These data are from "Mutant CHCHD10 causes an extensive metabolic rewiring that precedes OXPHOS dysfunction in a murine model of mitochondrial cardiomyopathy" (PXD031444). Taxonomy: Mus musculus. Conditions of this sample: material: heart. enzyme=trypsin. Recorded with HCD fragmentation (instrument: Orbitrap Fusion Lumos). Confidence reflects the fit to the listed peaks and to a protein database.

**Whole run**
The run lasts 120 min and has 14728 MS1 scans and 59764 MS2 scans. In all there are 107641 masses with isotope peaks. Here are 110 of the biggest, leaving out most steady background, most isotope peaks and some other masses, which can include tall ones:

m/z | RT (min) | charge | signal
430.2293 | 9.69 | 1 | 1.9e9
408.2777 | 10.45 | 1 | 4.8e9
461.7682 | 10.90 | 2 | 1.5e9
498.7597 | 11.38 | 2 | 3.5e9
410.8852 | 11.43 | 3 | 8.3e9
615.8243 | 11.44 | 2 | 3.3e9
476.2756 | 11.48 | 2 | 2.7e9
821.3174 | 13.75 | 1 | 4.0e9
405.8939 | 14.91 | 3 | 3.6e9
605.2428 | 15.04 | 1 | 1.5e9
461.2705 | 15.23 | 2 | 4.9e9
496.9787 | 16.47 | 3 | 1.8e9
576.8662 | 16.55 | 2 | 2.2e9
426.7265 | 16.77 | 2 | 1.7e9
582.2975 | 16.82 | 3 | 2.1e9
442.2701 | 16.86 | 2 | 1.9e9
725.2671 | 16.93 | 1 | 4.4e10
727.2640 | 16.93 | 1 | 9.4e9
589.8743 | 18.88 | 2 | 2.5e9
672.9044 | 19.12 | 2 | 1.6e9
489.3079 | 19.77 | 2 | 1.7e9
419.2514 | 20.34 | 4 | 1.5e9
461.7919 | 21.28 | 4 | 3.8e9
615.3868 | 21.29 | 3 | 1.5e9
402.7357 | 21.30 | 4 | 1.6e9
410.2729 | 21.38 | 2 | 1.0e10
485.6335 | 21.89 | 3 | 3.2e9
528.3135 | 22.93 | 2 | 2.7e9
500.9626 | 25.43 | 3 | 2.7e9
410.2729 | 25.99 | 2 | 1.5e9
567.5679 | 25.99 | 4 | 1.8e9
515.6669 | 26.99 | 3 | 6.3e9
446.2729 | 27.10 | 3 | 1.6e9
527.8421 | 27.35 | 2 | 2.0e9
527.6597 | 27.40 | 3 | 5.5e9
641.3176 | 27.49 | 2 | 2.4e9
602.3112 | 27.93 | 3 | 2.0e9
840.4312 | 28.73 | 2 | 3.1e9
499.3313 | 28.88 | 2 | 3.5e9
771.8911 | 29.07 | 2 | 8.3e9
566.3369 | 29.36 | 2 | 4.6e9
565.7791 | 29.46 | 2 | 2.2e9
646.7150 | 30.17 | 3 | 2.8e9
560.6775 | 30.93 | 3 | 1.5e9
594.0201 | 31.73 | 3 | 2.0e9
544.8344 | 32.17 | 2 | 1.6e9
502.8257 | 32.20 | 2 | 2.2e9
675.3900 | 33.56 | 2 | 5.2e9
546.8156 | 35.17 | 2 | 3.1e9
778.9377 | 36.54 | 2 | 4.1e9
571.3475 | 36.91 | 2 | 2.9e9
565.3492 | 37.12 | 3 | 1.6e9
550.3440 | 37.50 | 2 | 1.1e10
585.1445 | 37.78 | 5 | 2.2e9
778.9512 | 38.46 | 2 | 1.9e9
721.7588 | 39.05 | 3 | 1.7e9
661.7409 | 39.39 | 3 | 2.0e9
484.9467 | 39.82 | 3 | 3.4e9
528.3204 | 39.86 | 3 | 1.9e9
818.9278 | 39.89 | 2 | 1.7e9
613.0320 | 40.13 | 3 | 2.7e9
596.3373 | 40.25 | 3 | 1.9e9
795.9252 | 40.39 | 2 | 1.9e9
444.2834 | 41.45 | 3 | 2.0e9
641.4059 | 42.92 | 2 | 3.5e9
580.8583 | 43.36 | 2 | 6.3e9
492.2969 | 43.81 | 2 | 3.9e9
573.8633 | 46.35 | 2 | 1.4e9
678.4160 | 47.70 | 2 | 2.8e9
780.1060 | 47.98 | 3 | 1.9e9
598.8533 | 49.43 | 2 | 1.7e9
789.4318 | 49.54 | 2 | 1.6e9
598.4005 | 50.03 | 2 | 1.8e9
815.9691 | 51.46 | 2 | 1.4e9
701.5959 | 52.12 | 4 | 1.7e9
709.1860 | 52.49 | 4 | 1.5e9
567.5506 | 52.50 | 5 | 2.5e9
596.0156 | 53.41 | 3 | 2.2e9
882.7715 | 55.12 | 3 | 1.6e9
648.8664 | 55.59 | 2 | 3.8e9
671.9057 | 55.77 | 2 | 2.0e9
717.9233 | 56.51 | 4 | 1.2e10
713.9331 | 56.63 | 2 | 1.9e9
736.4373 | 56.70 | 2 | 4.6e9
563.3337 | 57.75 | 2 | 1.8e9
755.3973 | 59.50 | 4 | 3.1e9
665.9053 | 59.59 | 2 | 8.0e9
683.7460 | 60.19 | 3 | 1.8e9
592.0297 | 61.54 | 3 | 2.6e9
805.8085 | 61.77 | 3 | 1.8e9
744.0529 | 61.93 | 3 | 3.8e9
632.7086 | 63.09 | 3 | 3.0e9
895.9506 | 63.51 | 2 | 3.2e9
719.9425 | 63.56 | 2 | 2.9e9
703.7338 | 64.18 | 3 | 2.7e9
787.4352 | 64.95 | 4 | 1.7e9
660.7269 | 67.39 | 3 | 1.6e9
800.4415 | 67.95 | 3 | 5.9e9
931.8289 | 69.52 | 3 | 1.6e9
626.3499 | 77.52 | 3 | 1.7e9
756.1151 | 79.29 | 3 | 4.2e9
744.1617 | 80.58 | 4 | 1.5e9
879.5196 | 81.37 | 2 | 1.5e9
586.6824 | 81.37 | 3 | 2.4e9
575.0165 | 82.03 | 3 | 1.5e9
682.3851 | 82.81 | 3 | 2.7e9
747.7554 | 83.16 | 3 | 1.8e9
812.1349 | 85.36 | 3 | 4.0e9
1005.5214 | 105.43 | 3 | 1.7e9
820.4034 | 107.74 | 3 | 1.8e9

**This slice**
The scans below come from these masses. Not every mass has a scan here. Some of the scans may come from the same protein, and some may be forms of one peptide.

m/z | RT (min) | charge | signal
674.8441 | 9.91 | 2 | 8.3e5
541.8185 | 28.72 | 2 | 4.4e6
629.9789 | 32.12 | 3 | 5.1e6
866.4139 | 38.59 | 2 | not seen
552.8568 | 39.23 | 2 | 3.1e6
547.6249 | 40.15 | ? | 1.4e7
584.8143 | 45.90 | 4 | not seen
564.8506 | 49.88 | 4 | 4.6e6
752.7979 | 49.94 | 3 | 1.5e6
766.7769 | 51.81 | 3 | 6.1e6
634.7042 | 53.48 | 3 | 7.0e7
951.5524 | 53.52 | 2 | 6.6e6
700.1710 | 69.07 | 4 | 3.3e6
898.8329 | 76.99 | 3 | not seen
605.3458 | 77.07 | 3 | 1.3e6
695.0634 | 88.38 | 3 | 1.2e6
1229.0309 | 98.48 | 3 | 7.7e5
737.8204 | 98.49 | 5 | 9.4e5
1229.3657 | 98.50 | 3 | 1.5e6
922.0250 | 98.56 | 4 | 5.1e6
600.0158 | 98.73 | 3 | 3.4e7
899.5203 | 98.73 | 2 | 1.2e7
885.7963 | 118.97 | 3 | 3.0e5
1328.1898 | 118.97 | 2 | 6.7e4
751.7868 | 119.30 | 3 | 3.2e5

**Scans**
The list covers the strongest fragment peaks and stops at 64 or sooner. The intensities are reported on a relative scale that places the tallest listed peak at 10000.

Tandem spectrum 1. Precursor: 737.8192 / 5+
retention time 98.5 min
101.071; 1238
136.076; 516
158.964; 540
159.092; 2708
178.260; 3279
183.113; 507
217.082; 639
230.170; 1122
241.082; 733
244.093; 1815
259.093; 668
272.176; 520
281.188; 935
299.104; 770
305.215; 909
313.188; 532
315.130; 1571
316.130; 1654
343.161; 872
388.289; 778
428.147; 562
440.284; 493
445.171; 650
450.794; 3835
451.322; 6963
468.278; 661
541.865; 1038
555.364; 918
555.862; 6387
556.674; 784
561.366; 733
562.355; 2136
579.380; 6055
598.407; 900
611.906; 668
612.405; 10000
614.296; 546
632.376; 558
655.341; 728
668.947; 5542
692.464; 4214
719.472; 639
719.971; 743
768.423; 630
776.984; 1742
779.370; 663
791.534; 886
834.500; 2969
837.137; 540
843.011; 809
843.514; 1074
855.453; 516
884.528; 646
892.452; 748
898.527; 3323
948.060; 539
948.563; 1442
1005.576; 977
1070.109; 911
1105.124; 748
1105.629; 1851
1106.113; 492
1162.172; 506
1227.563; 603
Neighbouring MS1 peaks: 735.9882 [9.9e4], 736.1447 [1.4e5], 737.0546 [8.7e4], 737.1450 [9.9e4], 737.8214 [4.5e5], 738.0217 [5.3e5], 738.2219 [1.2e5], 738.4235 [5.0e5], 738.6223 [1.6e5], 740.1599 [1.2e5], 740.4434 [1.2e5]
Ions assigned:
y1 +K(tmtpro)	451.322
y2 +Q	579.380
y3 +L	692.464
y4 +V	791.534
b1 +(tmtpro)-Y	468.278
b2^2 +K(tmtpro)	450.794
b4^2 +PI	555.862
b5^2 +I	612.405
b6^2 +L	668.947
b7^2 +T	719.472
b8^2 +D	776.984
b9^2 +D	834.500
b10^2 +Q	898.527
b11^2 +V	948.060
b12^2 +D	1005.576
b14^2 +QA	1105.124
y2-H2O	561.366
y2-NH3	562.355
a1	440.284
int TD	217.082
int EE-H2O	241.082
int DQ	244.093
int EE	259.093
int QAL	313.188
int DQA	315.130
int WE	316.130
int DQV	343.161
int WEE	445.171
Q immonium	101.071
Y immonium	136.076
W immonium	159.092
intact tag	305.215
b7^2 M+1	719.971
b14^2 M+1	1105.629
Match: (tmtpro)-YK(tmtpro)PIILTDDQVDQALWEEQVLQK(tmtpro), probability 99%

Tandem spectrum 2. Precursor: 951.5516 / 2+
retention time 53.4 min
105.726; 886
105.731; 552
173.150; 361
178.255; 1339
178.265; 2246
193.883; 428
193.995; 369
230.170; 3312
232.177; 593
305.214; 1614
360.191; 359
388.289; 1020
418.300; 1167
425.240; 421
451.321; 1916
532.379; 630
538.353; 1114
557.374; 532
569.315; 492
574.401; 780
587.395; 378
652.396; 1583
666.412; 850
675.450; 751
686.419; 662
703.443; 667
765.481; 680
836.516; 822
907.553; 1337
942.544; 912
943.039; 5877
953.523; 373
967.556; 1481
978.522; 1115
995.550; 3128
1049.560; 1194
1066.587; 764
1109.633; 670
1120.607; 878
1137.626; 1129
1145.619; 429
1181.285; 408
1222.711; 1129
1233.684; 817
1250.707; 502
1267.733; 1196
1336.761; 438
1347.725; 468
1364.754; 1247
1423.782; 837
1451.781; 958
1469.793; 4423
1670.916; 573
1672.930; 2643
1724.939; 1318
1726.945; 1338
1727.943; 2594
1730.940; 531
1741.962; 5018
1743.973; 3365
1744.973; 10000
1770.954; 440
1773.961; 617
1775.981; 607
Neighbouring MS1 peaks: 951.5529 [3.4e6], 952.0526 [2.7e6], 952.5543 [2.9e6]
Ions assigned:
y1 +K(tmtpro)	451.321
y2 +S	538.353
y3 +N	652.396
y4 +L	765.481
y5 +A	836.516
y6 +A	907.553
b1 +(tmtpro)-L	418.300
b2 +R	574.401
b3 +E	703.443
b5 +YE	995.550
b6 +A	1066.587
b7 +A	1137.626
b7^2	569.315
b8 +L	1250.707
b9 +N	1364.754
b10 +S	1451.781
b2-NH3	557.374
b3-NH3	686.419
b5-NH3	978.522
b6-NH3	1049.560
b7-NH3	1120.607
b8-NH3	1233.684
b9-NH3	1347.725
a3	675.450
a5	967.556
a7	1109.633
a8	1222.711
a9	1336.761
a10	1423.782
precursor-H2O^2	942.544
precursor-NH3^2	943.039
intact tag	305.214
Match: (tmtpro)-LREYEAALNSK(tmtpro), probability 99%

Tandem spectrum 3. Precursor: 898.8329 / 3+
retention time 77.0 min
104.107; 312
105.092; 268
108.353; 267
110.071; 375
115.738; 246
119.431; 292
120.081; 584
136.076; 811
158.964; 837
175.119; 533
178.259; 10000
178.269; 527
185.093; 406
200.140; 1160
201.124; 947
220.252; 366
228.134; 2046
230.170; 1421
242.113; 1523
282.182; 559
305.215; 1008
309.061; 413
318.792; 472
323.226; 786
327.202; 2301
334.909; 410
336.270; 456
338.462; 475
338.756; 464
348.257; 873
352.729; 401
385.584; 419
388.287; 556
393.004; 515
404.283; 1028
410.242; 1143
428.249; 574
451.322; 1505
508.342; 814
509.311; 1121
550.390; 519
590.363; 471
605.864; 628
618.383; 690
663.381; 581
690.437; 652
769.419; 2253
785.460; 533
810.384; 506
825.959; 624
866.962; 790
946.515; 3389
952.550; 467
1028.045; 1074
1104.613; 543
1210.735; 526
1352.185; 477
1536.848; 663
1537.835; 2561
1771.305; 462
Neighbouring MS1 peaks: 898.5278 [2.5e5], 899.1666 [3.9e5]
Ions assigned:
y1 +K(tmtpro)	451.322
y7	1210.735
y7^2	605.864
y8^2 +D	663.381
y10 +PD	1537.835
y10^2	769.419
y11^2 +I	825.959
y14^2 +PSG	946.515
y15^2 +Y	1028.045
b2 +NL	228.134
b3 +V	327.202
b4 +T	428.249
y5-NH3	952.550
b4-H2O	410.242
b5-H2O	509.311
b7-H2O	785.460
a2	200.140
int PS	185.093
int VT	201.124
int PSG	242.113
Y immonium	136.076
intact tag	305.215
Match: NLVTVLYPSGIPDDQLQAYRK(tmtpro), probability 99%

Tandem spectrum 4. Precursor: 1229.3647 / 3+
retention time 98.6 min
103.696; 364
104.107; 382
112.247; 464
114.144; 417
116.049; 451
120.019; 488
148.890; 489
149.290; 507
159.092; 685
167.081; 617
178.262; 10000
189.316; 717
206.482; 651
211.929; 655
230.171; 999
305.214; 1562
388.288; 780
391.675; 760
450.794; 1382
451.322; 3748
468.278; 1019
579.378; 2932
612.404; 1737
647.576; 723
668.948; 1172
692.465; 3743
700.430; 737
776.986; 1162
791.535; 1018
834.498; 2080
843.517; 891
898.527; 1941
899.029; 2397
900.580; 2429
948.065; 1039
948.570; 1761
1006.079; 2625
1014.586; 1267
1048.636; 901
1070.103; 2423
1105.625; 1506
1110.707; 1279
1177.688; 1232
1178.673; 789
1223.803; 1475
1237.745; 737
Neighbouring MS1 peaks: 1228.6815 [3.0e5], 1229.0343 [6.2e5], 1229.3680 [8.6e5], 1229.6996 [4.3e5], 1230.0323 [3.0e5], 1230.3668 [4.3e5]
Ions assigned:
y1 +K(tmtpro)	451.322
y2 +Q	579.378
y3 +L	692.465
y4 +V	791.535
y6 +EQ	1048.636
y7 +E	1177.688
b1 +(tmtpro)-Y	468.278
b2 +K(tmtpro)	900.580
b2^2	450.794
b4 +PI	1110.707
b5 +I	1223.803
b5^2	612.404
b6^2 +L	668.948
b8^2 +TD	776.986
b9^2 +D	834.498
b10^2 +Q	898.527
b11^2 +V	948.065
W immonium	159.092
intact tag	305.214
b10^2 M+1	899.029
b11^2 M+1	948.570
Match: (tmtpro)-YK(tmtpro)PIILTDDQVDQALWEEQVLQK(tmtpro) isolated at M+1, probability 70%; alternatively (tmtpro)-YK(tmtpro)PIILTDDQVDQ(deam)ALWEEQVLQK(tmtpro), probability 15%; alternatively (tmtpro)-YK(tmtpro)PIILTDDQ(deam)VDQALWEEQVLQK(tmtpro), probability 5%

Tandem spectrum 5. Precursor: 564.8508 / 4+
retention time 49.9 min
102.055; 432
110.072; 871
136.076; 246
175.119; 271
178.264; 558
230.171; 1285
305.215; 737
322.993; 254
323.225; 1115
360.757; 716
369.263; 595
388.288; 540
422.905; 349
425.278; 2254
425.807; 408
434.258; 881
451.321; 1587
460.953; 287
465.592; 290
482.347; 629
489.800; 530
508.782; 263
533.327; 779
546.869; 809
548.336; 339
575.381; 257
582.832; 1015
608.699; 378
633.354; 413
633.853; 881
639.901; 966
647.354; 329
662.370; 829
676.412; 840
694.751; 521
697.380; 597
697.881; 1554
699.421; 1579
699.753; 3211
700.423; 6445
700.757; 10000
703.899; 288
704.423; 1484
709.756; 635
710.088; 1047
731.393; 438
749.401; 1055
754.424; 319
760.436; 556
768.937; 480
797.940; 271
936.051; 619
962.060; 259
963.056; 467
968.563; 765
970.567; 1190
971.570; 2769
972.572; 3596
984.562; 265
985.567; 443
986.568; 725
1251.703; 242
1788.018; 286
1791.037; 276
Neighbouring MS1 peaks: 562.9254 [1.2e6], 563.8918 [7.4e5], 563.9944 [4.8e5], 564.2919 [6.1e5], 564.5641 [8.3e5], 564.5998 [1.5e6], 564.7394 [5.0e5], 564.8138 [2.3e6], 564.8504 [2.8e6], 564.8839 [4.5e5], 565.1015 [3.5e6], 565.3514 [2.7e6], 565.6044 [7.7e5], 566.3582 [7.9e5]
Ions assigned:
y1 +K(tmtpro)	451.321
y3^2 +RL	360.757
y4^2 +E	425.278
y5^2 +E	489.800
y7^2 +GE	582.832
y8^2 +E	647.354
y9^2 +L	703.899
y10^2 +L	760.436
b1^2 +(tmtpro)-K(tmtpro)	369.263
b2^2 +L	425.807
b3^2 +L	482.347
b4^2 +E	546.869
b5^2 +G	575.381
b6^2 +E	639.901
b7^2 +E	704.423
b8^2 +E	768.937
E immonium	102.055
intact tag	305.215
Match: (tmtpro)-K(tmtpro)LLEGEEERLK(tmtpro), probability 99%

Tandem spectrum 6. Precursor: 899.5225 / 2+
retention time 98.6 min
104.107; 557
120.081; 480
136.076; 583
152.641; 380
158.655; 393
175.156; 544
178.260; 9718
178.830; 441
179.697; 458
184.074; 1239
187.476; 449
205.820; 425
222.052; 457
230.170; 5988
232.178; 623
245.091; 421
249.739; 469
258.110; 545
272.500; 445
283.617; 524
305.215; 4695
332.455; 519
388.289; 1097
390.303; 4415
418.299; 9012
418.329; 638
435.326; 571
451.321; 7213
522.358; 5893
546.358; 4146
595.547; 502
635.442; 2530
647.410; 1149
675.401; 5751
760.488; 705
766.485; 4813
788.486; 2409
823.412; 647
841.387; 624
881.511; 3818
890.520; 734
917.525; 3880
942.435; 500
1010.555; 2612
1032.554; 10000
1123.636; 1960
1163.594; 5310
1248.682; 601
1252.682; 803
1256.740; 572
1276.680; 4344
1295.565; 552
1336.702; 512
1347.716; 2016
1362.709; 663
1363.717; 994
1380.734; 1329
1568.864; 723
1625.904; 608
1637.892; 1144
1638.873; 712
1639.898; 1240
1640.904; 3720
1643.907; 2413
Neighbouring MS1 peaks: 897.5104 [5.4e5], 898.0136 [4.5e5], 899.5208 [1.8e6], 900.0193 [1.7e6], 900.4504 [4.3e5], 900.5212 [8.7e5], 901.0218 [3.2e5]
Ions assigned:
y1 +K(tmtpro)	451.321
y2 +A	522.358
y3 +L	635.442
y4 +M	766.485
y5 +D	881.511
y6 +E	1010.555
y7 +L	1123.636
y8 +E	1252.682
y9 +Q	1380.734
b1 +(tmtpro)-I	418.299
b2 +Q	546.358
b3 +E	675.401
b4 +L	788.486
b5 +E	917.525
b6 +D	1032.554
b7 +M	1163.594
b8 +L	1276.680
b9 +A	1347.716
y9-NH3	1363.717
a1	390.303
a3	647.410
a4	760.488
a8	1248.682
precursor-H2O^2	890.520
int QE	258.110
intact tag	305.215
Match: (tmtpro)-IQELEDMLAK(tmtpro), probability 99%

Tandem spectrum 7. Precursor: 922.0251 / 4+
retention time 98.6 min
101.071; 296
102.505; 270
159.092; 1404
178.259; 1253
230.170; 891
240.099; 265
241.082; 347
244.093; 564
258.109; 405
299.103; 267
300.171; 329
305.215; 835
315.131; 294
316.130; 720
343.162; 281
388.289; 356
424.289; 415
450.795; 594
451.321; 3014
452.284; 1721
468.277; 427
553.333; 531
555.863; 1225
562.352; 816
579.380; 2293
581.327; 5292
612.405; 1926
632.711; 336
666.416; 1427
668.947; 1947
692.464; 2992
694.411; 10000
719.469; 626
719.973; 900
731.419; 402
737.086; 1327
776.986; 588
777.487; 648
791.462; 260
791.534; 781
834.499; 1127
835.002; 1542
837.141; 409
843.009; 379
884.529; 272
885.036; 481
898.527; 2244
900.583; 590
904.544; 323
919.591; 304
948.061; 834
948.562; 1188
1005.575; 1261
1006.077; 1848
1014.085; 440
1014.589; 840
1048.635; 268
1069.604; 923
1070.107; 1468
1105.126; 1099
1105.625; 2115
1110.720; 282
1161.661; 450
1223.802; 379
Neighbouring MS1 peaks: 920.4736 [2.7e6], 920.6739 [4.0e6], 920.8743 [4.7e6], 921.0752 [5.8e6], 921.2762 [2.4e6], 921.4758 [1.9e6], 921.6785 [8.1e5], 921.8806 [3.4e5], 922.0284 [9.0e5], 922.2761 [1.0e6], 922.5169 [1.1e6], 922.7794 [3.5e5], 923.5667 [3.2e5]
Same neutral mass as scan 1, in a different charge state and at about the same time. The peaks in common include that scan's b10^2, b11^2, b12^2, b14^2, y1, y2, y3 and y4.
Ions assigned:
y1 +K(tmtpro)	451.321
y2 +Q	579.380
y3 +L	692.464
y4 +V	791.534
y5 +Q	919.591
y6 +E	1048.635
b1 +(tmtpro)-Y	468.277
b2 +K(tmtpro)	900.583
b2^2	450.795
b4 +PI	1110.720
b4^2	555.863
b5 +I	1223.802
b5^2	612.405
b6^2 +L	668.947
b7^2 +T	719.469
b8^2 +D	776.986
b9^2 +D	834.499
b10^2 +Q	898.527
b11^2 +V	948.061
b12^2 +D	1005.575
b13^2 +Q	1069.604
b14^2 +A	1105.126
b15^2 +L	1161.661
y2-NH3	562.352
int EQ-H2O	240.099
int DQ	244.093
int EQ	258.109
int LW	300.171
int DQA	315.131
int WE	316.130
int DQV	343.162
Q immonium	101.071
W immonium	159.092
intact tag	305.215
b7^2 M+1	719.973
b8^2 M+1	777.487
b9^2 M+1	835.002
b11^2 M+1	948.562
b12^2 M+1	1006.077
b13^2 M+1	1070.107
b14^2 M+1	1105.625
Match: (tmtpro)-YK(tmtpro)PIILTDDQVDQALWEEQVLQK(tmtpro), probability 99%

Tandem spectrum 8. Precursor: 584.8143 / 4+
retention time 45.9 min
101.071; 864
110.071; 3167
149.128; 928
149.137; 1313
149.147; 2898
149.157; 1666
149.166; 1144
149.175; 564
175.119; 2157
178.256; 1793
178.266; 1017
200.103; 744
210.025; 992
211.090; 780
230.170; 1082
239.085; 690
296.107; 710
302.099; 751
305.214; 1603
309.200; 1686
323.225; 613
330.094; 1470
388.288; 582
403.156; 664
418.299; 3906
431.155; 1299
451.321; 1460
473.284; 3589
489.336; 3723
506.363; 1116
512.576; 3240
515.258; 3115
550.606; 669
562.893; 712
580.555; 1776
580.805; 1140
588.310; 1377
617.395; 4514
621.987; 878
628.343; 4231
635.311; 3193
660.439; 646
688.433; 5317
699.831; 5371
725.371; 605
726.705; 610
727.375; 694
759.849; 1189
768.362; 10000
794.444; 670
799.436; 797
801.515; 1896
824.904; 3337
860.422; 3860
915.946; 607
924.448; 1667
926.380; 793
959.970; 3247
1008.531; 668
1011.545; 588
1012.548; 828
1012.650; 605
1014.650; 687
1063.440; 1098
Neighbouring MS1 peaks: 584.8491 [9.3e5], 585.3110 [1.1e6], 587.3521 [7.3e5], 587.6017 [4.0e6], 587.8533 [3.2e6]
Ions assigned:
y1 +R	175.119
y4 +AQV	473.284
y5 +D	588.310
y6 +H	725.371
y10^2	635.311
y11^2 +E	699.831
y12^2 +H	768.362
y12^3	512.576
y13^2 +L	824.904
y14^2 +A	860.422
y15^2 +Q	924.448
y16^2 +A	959.970
b1 +(tmtpro)-L	418.299
b2 +A	489.336
b3 +Q	617.395
b4 +A	688.433
b5 +L	801.515
b13^3	621.987
y12-NH3^2	759.849
y15-NH3^2	915.946
a4	660.439
precursor-NH3^4	580.555
int AQ	200.103
Q immonium	101.071
H immonium	110.071
intact tag	305.214
precursor-NH3^4 M+1	580.805
Match: (tmtpro)-LAQALHEMREQHDAQVR, probability 99%

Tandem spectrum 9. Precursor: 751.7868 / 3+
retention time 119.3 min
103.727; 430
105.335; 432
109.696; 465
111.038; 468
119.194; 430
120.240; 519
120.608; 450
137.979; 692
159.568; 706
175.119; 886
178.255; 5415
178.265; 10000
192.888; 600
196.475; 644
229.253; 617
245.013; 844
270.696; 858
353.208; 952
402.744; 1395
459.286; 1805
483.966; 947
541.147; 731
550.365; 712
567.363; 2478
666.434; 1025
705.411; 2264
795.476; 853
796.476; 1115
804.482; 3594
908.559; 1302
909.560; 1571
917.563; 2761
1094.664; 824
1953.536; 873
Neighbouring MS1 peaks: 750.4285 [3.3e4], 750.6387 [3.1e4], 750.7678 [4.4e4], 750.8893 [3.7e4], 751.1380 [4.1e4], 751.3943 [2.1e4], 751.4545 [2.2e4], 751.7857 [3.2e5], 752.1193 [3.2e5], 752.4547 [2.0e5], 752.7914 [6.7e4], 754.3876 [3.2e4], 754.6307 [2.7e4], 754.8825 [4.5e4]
Ions assigned:
y1 +R	175.119
y5	567.363
y6 +V	666.434
y7 +E	795.476
y8 +L	908.559
y10 +SV	1094.664
b4	705.411
b5 +V	804.482
b6 +L	917.563
Match: (tmtpro)-LSEAVLLESVLEVPVPVR, probability 99%

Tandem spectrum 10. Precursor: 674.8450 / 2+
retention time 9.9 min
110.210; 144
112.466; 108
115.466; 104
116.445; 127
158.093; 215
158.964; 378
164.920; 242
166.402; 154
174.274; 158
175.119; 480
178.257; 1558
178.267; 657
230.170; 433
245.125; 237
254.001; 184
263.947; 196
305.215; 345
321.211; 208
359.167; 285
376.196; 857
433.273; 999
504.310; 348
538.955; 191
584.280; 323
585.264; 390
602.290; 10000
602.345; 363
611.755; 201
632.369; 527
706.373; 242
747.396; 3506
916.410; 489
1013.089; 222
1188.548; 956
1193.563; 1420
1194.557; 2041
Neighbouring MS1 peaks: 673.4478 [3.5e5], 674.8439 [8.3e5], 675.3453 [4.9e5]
Ions assigned:
y1 +R	175.119
y3 +NS	376.196
y5 +PE	602.290
y8 +AQD	916.410
b1 +(tmtpro)-Q	433.273
b2 +A	504.310
b3 +Q	632.369
b4 +D	747.396
y1-NH3	158.093
y2-NH3	245.125
y5-H2O	584.280
y5-NH3	585.264
intact tag	305.215
Match: (tmtpro)-QAQDPENSR, probability 99%

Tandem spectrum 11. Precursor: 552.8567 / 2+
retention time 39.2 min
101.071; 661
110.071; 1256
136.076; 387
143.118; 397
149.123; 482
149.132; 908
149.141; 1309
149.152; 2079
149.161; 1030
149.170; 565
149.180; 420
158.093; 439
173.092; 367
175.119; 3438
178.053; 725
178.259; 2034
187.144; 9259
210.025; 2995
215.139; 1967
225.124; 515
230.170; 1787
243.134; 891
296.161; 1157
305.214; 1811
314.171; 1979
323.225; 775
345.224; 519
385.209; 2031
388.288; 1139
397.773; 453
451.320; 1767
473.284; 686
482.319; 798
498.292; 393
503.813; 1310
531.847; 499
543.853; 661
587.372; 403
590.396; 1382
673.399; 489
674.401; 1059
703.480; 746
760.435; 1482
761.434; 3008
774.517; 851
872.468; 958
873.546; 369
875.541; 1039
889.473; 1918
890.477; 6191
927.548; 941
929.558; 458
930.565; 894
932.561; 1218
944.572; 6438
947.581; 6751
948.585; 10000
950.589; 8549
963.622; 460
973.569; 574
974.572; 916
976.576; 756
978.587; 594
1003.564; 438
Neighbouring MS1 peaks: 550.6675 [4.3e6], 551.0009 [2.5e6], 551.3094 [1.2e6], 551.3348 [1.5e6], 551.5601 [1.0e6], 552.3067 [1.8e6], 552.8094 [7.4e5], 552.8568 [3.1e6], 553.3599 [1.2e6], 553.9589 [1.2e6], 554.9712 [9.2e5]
Ions assigned:
y1 +R	175.119
y6	963.622
y6^2	482.319
b2 +(ac)-VT	243.134
b3 +A	314.171
b4 +A	385.209
b5 +L	498.292
y1-NH3	158.093
y2-NH3	590.396
y3-NH3	703.480
y4-NH3	774.517
b2-H2O	225.124
b3-H2O	296.161
a2	215.139
precursor-H2O^2	543.853
intact tag	305.214
Match: (ac)-VTAALK(tmtpro)R, probability 99%

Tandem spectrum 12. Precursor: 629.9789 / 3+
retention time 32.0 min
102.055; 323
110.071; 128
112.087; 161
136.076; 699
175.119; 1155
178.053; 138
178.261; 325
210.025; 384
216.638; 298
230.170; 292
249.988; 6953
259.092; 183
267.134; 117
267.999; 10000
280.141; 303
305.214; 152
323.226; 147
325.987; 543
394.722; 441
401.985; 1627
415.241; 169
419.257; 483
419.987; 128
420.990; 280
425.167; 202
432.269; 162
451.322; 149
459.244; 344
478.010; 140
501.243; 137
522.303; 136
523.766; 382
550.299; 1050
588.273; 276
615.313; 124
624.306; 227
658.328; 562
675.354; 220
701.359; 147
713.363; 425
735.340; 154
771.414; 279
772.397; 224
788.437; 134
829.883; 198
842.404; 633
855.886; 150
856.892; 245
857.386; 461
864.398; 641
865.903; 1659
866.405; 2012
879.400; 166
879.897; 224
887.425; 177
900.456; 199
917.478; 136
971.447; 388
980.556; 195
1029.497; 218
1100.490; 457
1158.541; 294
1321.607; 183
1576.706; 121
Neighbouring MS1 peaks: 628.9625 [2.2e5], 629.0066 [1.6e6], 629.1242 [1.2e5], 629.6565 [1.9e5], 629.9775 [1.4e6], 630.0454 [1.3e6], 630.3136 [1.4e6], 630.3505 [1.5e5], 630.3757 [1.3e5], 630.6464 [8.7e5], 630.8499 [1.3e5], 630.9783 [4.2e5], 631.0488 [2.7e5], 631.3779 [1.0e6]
Ions assigned:
y1 +R	175.119
y3 +TR	432.269
y3^2	216.638
y5 +NE	675.354
y6 +I	788.437
y6^2	394.722
y7 +E	917.478
y7^2	459.244
y8^2 +E	523.766
y11^2 +MYE	735.340
b1 +(tmtpro)-N	419.257
b2 +M	550.299
b3 +Y	713.363
b4 +E	842.404
b5 +E	971.447
b6 +E	1100.490
y3-NH3	415.241
y5-NH3	658.328
y6-NH3	771.414
y7-NH3	900.456
y8-NH3	1029.497
y9-NH3	1158.541
y10-NH3	1321.607
a2	522.303
precursor-NH3^3	624.306
int NETR	501.243
E immonium	102.055
R-NH3 immonium	112.087
Y immonium	136.076
intact tag	305.214
Match: (tmtpro)-NMYEEEINETRR, probability 99%

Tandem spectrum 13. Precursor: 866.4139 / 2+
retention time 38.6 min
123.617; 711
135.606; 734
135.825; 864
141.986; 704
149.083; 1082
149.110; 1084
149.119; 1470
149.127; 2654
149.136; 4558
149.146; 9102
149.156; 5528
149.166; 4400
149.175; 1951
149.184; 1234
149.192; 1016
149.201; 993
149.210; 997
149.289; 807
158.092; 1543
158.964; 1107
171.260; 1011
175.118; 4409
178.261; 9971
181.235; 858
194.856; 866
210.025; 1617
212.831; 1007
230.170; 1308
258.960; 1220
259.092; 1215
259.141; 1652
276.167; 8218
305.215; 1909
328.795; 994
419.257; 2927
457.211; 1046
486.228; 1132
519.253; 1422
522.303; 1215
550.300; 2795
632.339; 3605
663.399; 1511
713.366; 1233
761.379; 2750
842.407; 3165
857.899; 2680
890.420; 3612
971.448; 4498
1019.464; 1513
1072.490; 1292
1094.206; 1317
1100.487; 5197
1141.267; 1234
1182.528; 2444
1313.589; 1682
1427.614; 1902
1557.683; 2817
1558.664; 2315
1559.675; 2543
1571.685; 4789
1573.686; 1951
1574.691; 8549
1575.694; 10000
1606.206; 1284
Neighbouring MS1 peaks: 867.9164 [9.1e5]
Relative to scan 12, the neutral mass is about 156.10 Da lighter. Shared peaks include scan 12's b1, b2, b3, b4, b5, b6 and y1. Moved by the same mass: that scan's y3 to 276.167 (y2 here), y5 to 519.253 (y4 here), y6 to 632.339 (y5 here), y7 to 761.379 (y6 here).
Ions assigned:
y1 +R	175.118
y2 +T	276.167
y4 +NE	519.253
y5 +I	632.339
y6 +E	761.379
y7 +E	890.420
y8 +E	1019.464
y9 +Y	1182.528
b1 +(tmtpro)-N	419.257
b2 +M	550.300
b3 +Y	713.366
b4 +E	842.407
b5 +E	971.448
b6 +E	1100.487
y1-NH3	158.092
y2-NH3	259.141
a2	522.303
a6	1072.490
precursor-NH3^2	857.899
intact tag	305.215
Match: (tmtpro)-NMYEEEINETR, probability 99%

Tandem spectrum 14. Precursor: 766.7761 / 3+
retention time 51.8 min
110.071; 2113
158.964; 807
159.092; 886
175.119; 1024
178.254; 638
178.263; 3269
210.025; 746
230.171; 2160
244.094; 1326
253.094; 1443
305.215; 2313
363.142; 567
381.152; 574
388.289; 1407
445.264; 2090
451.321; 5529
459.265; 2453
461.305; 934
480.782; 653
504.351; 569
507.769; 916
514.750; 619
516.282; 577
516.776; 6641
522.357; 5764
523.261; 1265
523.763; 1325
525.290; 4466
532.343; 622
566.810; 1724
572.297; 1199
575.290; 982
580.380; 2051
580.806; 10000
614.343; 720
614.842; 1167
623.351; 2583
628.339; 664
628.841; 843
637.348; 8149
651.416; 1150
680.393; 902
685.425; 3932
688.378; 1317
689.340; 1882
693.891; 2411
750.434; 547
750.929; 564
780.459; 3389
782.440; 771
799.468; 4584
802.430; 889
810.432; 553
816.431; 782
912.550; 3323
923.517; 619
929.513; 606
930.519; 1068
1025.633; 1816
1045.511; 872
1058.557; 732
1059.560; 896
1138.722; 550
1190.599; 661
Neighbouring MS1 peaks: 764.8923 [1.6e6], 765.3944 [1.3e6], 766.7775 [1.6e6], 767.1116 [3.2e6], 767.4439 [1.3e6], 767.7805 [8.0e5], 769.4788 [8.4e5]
Ions assigned:
y1 +K(tmtpro)	451.321
y2 +A	522.357
y3 +Y	685.425
y4 +N	799.468
y5 +L	912.550
y6 +L	1025.633
y7 +L	1138.722
b2 +FK(tmtpro)	580.380
b3 +A	651.416
b4 +E	780.459
b5^2 +H	459.265
b6^2 +D	516.776
b7^2 +Q	580.806
b8^2 +L	637.348
b9^2 +L	693.891
b10^2 +L	750.434
y2-H2O	504.351
y4-NH3	782.440
y10-H2O^2	750.929
b6-H2O^2	507.769
b7-NH3^2	572.297
b8-H2O^2	628.339
b8-NH3^2	628.841
int DQ	244.094
int HD	253.094
int HDQ	381.152
H immonium	110.071
intact tag	305.215
Match: FK(tmtpro)AEHDQLLLNYAK(tmtpro), probability 99%

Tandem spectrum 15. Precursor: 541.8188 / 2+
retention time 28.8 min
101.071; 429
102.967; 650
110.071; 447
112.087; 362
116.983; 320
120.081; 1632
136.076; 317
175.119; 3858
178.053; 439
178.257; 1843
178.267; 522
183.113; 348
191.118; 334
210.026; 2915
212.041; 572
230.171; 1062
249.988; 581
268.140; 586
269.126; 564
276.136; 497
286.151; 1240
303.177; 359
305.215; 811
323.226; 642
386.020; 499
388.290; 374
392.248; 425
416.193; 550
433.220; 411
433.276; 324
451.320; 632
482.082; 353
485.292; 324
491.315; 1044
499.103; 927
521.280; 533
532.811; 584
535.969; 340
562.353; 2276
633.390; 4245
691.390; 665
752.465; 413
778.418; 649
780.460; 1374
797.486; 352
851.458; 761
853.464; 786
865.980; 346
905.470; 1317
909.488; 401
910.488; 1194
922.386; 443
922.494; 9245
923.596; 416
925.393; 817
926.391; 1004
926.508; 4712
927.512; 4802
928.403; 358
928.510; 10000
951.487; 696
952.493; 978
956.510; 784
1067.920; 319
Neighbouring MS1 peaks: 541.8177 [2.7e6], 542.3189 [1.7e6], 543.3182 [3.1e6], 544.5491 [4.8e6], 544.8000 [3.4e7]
Ions assigned:
y1 +R	175.119
y2 +Q	303.177
y4 +AF	521.280
y6 +VA	691.390
b1 +(tmtpro)-S	392.248
b2 +V	491.315
b3 +A	562.353
b4 +A	633.390
b5 +F	780.460
y2-NH3	286.151
y3-NH3	433.220
a5	752.465
precursor-H2O^2	532.811
Q immonium	101.071
R-NH3 immonium	112.087
F immonium	120.081
intact tag	305.215
Match: (tmtpro)-SVAAFQR, probability 99%

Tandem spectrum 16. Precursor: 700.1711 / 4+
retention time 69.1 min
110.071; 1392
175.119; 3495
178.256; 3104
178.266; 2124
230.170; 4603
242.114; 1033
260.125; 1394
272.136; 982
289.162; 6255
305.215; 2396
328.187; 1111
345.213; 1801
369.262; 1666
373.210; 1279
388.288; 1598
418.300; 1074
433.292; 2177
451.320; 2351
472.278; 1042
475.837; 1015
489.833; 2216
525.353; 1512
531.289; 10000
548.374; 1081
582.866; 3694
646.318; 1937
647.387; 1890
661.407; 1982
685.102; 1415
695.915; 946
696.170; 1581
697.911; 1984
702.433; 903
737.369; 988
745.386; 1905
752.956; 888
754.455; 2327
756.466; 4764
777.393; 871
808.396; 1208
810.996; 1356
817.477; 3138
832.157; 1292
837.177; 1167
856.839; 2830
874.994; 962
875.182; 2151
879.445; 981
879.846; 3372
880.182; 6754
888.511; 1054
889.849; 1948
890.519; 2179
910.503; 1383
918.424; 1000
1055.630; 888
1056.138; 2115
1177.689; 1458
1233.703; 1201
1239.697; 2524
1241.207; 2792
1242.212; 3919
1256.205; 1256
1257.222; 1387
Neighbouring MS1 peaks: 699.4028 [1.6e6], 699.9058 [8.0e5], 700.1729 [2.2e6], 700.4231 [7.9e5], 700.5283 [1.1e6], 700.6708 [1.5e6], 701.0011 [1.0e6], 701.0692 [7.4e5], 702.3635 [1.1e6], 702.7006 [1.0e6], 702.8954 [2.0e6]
Ions assigned:
y1 +R	175.119
y2 +N	289.162
y4 +LE	531.289
y5 +D	646.318
y6 +V	745.386
y7 +K(tmtpro)	1177.689
y9^2 +LL	702.433
y10^2 +T	752.956
y11^2 +E	817.477
y12^2 +D	874.994
y13^2 +A	910.503
b1^2 +(tmtpro)-K(tmtpro)	369.262
b2^2 +Q	433.292
b3^2 +L	489.833
b4^2 +A	525.353
b5^2 +D	582.866
b6^2 +E	647.387
b7^2 +T	697.911
b8^2 +L	754.455
b9^2 +L	810.996
b10^3 +K(tmtpro)	685.102
b12^3 +VD	756.466
b14^3 +LE	837.177
b15^3 +N	875.182
y2-NH3	272.136
precursor-NH3^4	695.915
int VDL	328.187
intact tag	305.215
precursor-NH3^4 M+1	696.170
Match: (tmtpro)-K(tmtpro)QLADETLLK(tmtpro)VDLENR, probability 99%

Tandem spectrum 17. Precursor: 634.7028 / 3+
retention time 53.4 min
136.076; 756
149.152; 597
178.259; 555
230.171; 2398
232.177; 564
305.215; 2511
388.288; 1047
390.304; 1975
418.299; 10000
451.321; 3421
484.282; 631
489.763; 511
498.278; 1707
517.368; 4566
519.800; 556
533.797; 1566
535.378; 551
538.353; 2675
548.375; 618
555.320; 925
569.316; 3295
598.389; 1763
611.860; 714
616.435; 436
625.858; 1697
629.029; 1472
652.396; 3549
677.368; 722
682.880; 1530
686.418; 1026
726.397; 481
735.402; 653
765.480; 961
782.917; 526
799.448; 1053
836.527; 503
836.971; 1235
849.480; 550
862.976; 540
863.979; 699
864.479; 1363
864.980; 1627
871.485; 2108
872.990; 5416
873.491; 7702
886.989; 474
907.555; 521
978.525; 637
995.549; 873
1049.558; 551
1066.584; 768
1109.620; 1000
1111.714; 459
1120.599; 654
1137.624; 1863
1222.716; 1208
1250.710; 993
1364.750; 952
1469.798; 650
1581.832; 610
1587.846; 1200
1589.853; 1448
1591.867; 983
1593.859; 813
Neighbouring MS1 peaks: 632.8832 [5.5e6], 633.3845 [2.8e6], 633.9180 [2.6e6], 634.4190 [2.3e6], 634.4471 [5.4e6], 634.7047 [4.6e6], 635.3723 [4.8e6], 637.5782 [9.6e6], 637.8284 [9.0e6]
The same neutral mass as scan 2, at another charge and at about the same time. The peaks in common include scan 2's b7^2, b8, b9, y1, y2, y3, y4 and y6.
Ions assigned:
y1 +K(tmtpro)	451.321
y2 +S	538.353
y3 +N	652.396
y4 +L	765.480
y6 +AA	907.555
b1 +(tmtpro)-L	418.299
b5	995.549
b5^2	498.278
b6 +A	1066.584
b6^2	533.797
b7 +A	1137.624
b7^2	569.316
b8 +L	1250.710
b8^2	625.858
b9 +N	1364.750
b9^2	682.880
b10^2 +S	726.397
b3-NH3	686.418
b4-NH3	849.480
b5-NH3	978.525
b5-NH3^2	489.763
b6-NH3	1049.558
b7-NH3	1120.599
a1	390.304
a8	1222.716
precursor-NH3^3	629.029
Y immonium	136.076
intact tag	305.215
Match: (tmtpro)-LREYEAALNSK(tmtpro), probability 99%

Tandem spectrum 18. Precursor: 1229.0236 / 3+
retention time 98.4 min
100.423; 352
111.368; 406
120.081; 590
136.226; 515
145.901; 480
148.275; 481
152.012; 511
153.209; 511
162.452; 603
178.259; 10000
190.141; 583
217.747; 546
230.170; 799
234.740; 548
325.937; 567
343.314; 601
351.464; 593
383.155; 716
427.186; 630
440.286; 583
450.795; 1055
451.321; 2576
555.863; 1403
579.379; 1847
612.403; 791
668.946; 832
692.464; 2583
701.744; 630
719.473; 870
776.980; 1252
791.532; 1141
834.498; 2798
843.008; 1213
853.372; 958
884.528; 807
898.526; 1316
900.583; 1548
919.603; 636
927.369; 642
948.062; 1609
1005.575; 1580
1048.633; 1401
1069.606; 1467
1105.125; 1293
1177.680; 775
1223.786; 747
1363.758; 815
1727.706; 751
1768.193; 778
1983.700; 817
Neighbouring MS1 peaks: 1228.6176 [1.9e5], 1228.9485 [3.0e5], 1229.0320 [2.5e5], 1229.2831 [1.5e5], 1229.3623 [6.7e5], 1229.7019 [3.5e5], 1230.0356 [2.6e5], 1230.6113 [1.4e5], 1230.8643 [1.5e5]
The same neutral mass as scan 1, in a different charge state and at about the same time. Shared peaks include that scan's b10^2, b11^2, b12^2, b14^2, y1, y2, y3 and y4.
Ions assigned:
y1 +K(tmtpro)	451.321
y2 +Q	579.379
y3 +L	692.464
y4 +V	791.532
y6 +EQ	1048.633
y7 +E	1177.680
y8 +W	1363.758
b2 +(tmtpro)-YK(tmtpro)	900.583
b2^2	450.795
b4^2 +PI	555.863
b5^2 +I	612.403
b6^2 +L	668.946
b7^2 +T	719.473
b8^2 +D	776.980
b9^2 +D	834.498
b10^2 +Q	898.526
b11^2 +V	948.062
b12^2 +D	1005.575
b13^2 +Q	1069.606
b14^2 +A	1105.125
a1	440.286
Match: (tmtpro)-YK(tmtpro)PIILTDDQVDQALWEEQVLQK(tmtpro), probability 90%

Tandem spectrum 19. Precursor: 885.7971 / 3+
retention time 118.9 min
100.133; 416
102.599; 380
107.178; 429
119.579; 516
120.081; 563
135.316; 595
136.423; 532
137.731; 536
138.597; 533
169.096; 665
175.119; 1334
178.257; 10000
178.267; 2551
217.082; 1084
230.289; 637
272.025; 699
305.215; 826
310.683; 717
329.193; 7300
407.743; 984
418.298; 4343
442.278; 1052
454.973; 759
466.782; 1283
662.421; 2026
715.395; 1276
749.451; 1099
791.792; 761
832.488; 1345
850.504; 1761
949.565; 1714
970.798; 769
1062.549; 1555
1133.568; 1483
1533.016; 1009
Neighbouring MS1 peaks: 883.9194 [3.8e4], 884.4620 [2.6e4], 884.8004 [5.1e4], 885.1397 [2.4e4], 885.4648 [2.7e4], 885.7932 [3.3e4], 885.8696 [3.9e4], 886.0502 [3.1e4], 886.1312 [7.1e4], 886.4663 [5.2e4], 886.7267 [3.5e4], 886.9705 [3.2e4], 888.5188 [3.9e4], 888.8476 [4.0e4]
Ions assigned:
y1 +R	175.119
y3 +PG	329.193
y4 +I	442.278
y6 +C(cam)I	715.395
y9 +AFE	1062.549
y10 +A	1133.568
b1 +(tmtpro)-L	418.298
b3 +PF	662.421
b4 +S	749.451
b5 +T	850.504
b6 +V	949.565
b5-H2O	832.488
int SE	217.082
F immonium	120.081
intact tag	305.215
Match: (tmtpro)-LPFSTVSEEDLAAFEC(cam)IIPGR, probability 99%

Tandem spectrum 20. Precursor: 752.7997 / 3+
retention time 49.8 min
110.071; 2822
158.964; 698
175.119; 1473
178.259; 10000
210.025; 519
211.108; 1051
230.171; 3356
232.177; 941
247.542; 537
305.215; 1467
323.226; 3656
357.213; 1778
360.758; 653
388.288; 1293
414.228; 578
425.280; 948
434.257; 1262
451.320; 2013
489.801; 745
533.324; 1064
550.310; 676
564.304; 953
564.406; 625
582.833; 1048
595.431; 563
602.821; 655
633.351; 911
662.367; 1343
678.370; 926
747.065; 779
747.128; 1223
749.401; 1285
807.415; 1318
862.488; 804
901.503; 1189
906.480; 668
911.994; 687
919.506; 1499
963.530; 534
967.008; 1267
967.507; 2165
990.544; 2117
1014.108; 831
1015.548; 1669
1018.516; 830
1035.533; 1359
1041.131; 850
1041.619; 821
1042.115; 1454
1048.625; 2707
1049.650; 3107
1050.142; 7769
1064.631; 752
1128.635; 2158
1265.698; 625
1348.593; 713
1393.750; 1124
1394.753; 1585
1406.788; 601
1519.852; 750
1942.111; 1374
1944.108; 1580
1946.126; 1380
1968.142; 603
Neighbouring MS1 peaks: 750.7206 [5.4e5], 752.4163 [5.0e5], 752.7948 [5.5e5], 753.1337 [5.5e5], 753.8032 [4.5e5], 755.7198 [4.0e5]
The same neutral mass as scan 5, at another charge and at about the same time. The peaks in common include scan 5's y1, y3^2, y4^2, y5^2 and y7^2.
Ions assigned:
y1 +K(tmtpro)	451.320
y2 +L	564.406
y3^2 +R	360.758
y4^2 +E	425.280
y5^2 +E	489.801
y7^2 +GE	582.833
y9 +LE	1406.788
precursor-NH3^3	747.128
intact tag	305.215
Match: (tmtpro)-K(tmtpro)LLEGEEERLK(tmtpro), probability 90%

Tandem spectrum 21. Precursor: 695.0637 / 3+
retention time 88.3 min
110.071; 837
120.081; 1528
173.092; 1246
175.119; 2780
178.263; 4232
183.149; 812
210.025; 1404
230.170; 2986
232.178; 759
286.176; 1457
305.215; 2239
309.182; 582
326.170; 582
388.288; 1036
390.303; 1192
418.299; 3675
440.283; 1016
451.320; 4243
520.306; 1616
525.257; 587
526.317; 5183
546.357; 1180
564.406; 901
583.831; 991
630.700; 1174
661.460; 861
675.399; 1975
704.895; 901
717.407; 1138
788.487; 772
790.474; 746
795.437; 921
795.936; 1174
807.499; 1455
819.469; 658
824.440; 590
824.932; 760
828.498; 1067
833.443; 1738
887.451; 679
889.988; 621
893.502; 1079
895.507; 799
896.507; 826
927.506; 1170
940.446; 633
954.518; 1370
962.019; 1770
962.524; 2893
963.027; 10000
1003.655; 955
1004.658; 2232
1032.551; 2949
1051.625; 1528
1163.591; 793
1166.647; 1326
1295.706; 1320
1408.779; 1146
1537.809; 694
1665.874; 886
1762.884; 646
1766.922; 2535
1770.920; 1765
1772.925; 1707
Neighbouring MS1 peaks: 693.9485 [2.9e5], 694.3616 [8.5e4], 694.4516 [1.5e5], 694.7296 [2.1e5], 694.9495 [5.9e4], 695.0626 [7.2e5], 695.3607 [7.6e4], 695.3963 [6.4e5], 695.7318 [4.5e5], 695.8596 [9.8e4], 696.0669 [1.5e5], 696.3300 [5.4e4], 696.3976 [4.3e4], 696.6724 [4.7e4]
Relative to scan 6, this peptide measures about 285.14 Da heavier. The peaks in common include that scan's b1, b2, b3, b4, b6 and b7. Moved by the same mass: scan 6's y2 to 807.499 (y4 here), y4 to 1051.625 (y6 here), y5 to 1166.647 (y7 here), y6 to 1295.706 (y8 here), y7 to 1408.779 (y9 here).
Ions assigned:
y1 +R	175.119
y4 +AK(tmtpro)E	807.499
y6 +ML	1051.625
y6^2	526.317
y7 +D	1166.647
y7^2	583.831
y8 +E	1295.706
y9 +L	1408.779
y9^2	704.895
y10 +E	1537.809
y11 +Q	1665.874
y11^2	833.443
b1 +(tmtpro)-I	418.299
b2 +Q	546.357
b3 +E	675.399
b4 +L	788.487
b6 +ED	1032.551
b7 +M	1163.591
y4-NH3	790.474
y11-H2O^2	824.440
y11-NH3^2	824.932
a1	390.303
intact tag	305.215
Match: (tmtpro)-IQELEDMLAK(tmtpro)ER, probability 99%

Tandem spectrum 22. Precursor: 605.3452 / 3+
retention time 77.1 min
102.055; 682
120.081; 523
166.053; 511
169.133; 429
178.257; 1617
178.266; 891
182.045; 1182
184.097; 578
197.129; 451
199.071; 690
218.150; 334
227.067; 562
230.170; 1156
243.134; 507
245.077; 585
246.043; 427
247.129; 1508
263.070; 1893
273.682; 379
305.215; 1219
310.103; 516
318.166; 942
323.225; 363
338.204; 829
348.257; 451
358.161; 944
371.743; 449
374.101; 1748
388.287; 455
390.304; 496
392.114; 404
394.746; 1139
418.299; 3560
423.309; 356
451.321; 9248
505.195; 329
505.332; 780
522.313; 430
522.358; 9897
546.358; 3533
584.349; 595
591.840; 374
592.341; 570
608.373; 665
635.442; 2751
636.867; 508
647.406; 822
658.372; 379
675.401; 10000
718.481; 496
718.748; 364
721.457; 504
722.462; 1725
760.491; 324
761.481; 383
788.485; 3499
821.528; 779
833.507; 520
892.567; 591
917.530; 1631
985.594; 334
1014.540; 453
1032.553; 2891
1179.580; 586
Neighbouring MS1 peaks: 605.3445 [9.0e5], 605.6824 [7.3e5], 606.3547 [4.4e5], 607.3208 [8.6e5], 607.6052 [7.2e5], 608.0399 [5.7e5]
Compared with scan 6, this peptide measures about 15.98 Da heavier. Shared peaks include scan 6's b2, b3, b4, b5, b6, y1, y2 and y3. Shifted by that mass: that scan's b7 to 1179.580.
Ions assigned:
y1 +K(tmtpro)	451.321
y2 +A	522.358
y3 +L	635.442
b1 +(tmtpro)-I	418.299
b2 +Q	546.358
b3 +E	675.401
b4 +L	788.485
b5 +E	917.530
b6 +D	1032.553
b7 +M(ox)	1179.580
y2-NH3	505.332
y4-CH4SO	718.481
y5-CH4SO	833.507
b3-NH3	658.372
b6-H2O	1014.540
a1	390.304
a3	647.406
a4	760.491
int ED-H2O	227.067
int EL	243.134
int ED	245.077
int DM(ox)	263.070
int LED	358.161
int EDM(ox)-H2O	374.101
int EDM(ox)	392.114
int LEDM(ox)	505.195
E immonium	102.055
intact tag	305.215
Match: (tmtpro)-IQELEDM(ox)LAK(tmtpro), probability 99%

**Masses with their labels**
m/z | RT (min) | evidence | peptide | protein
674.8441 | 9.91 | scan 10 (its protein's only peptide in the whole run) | (tmtpro)-QAQDPENSR | Smco1 (rests on one peptide)
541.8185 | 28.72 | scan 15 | (tmtpro)-SVAAFQR | Slc4a3 (or a close relative)
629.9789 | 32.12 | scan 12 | (tmtpro)-NMYEEEINETRR | Lmnb1
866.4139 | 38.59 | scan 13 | (tmtpro)-NMYEEEINETR | Lmnb1
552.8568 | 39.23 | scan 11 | (ac)-VTAALK(tmtpro)R | Timm29
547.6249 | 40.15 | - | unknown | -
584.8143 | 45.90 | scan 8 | (tmtpro)-LAQALHEMREQHDAQVR | Lmnb1
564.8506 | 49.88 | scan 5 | (tmtpro)-K(tmtpro)LLEGEEERLK(tmtpro) | Lmnb1 (or a close relative)
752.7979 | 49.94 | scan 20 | (tmtpro)-K(tmtpro)LLEGEEERLK(tmtpro) | Lmnb1 (or a close relative)
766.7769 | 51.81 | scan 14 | FK(tmtpro)AEHDQLLLNYAK(tmtpro) | Lmnb1
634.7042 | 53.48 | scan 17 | (tmtpro)-LREYEAALNSK(tmtpro) | Lmnb1
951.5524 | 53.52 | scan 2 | (tmtpro)-LREYEAALNSK(tmtpro) | Lmnb1
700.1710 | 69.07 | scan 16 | (tmtpro)-K(tmtpro)QLADETLLK(tmtpro)VDLENR | Lmnb1
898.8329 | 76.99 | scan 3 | NLVTVLYPSGIPDDQLQAYRK(tmtpro) | Ufsp2
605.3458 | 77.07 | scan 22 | (tmtpro)-IQELEDM(ox)LAK(tmtpro) | Lmnb1
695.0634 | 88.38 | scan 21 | (tmtpro)-IQELEDMLAK(tmtpro)ER | Lmnb1
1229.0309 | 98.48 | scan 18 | (tmtpro)-YK(tmtpro)PIILTDDQVDQALWEEQVLQK(tmtpro) | Timm29
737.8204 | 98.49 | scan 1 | (tmtpro)-YK(tmtpro)PIILTDDQVDQALWEEQVLQK(tmtpro) | Timm29
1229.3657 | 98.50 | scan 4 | (tmtpro)-YK(tmtpro)PIILTDDQVDQALWEEQVLQK(tmtpro) isolated at M+1 (modification uncertain) | Timm29
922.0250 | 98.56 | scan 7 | (tmtpro)-YK(tmtpro)PIILTDDQVDQALWEEQVLQK(tmtpro) | Timm29
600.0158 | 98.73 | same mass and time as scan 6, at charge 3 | (tmtpro)-IQELEDMLAK(tmtpro) | Lmnb1
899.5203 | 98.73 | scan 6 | (tmtpro)-IQELEDMLAK(tmtpro) | Lmnb1
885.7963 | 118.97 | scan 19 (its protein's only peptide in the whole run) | (tmtpro)-LPFSTVSEEDLAAFEC(cam)IIPGR | D2hgdh (rests on one peptide)
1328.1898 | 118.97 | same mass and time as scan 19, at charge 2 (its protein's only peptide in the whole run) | (tmtpro)-LPFSTVSEEDLAAFEC(cam)IIPGR | D2hgdh (rests on one peptide)
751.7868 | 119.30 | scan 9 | (tmtpro)-LSEAVLLESVLEVPVPVR | Slc4a3

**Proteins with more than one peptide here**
- Scans 1, 4, 7, 11 and 18: 2 peptides of Mitochondrial import inner membrane translocase subunit Tim29 (Timm29, Q8BGX2). These scans cover residues 2-8 and 223-245 of its 266 residues.
- Scans 2, 5, 6, 8, 12, 13, 14, 16, 17, 20, 21 and 22: 9 peptides of Lamin-B1 (Lmnb1, P14733). These scans cover residues 111-124, 136-146, 183-198, 211-222, 243-259, 322-333 and 380-390 of its 588 residues. 1 of the peptides could also come from a close relative.
- Scans 9 and 15: 2 peptides of Anion exchange protein 3 (Slc4a3, P16283). These scans cover residues 535-552 and 623-629 of its 1227 residues. 1 of the peptides could also come from a close relative.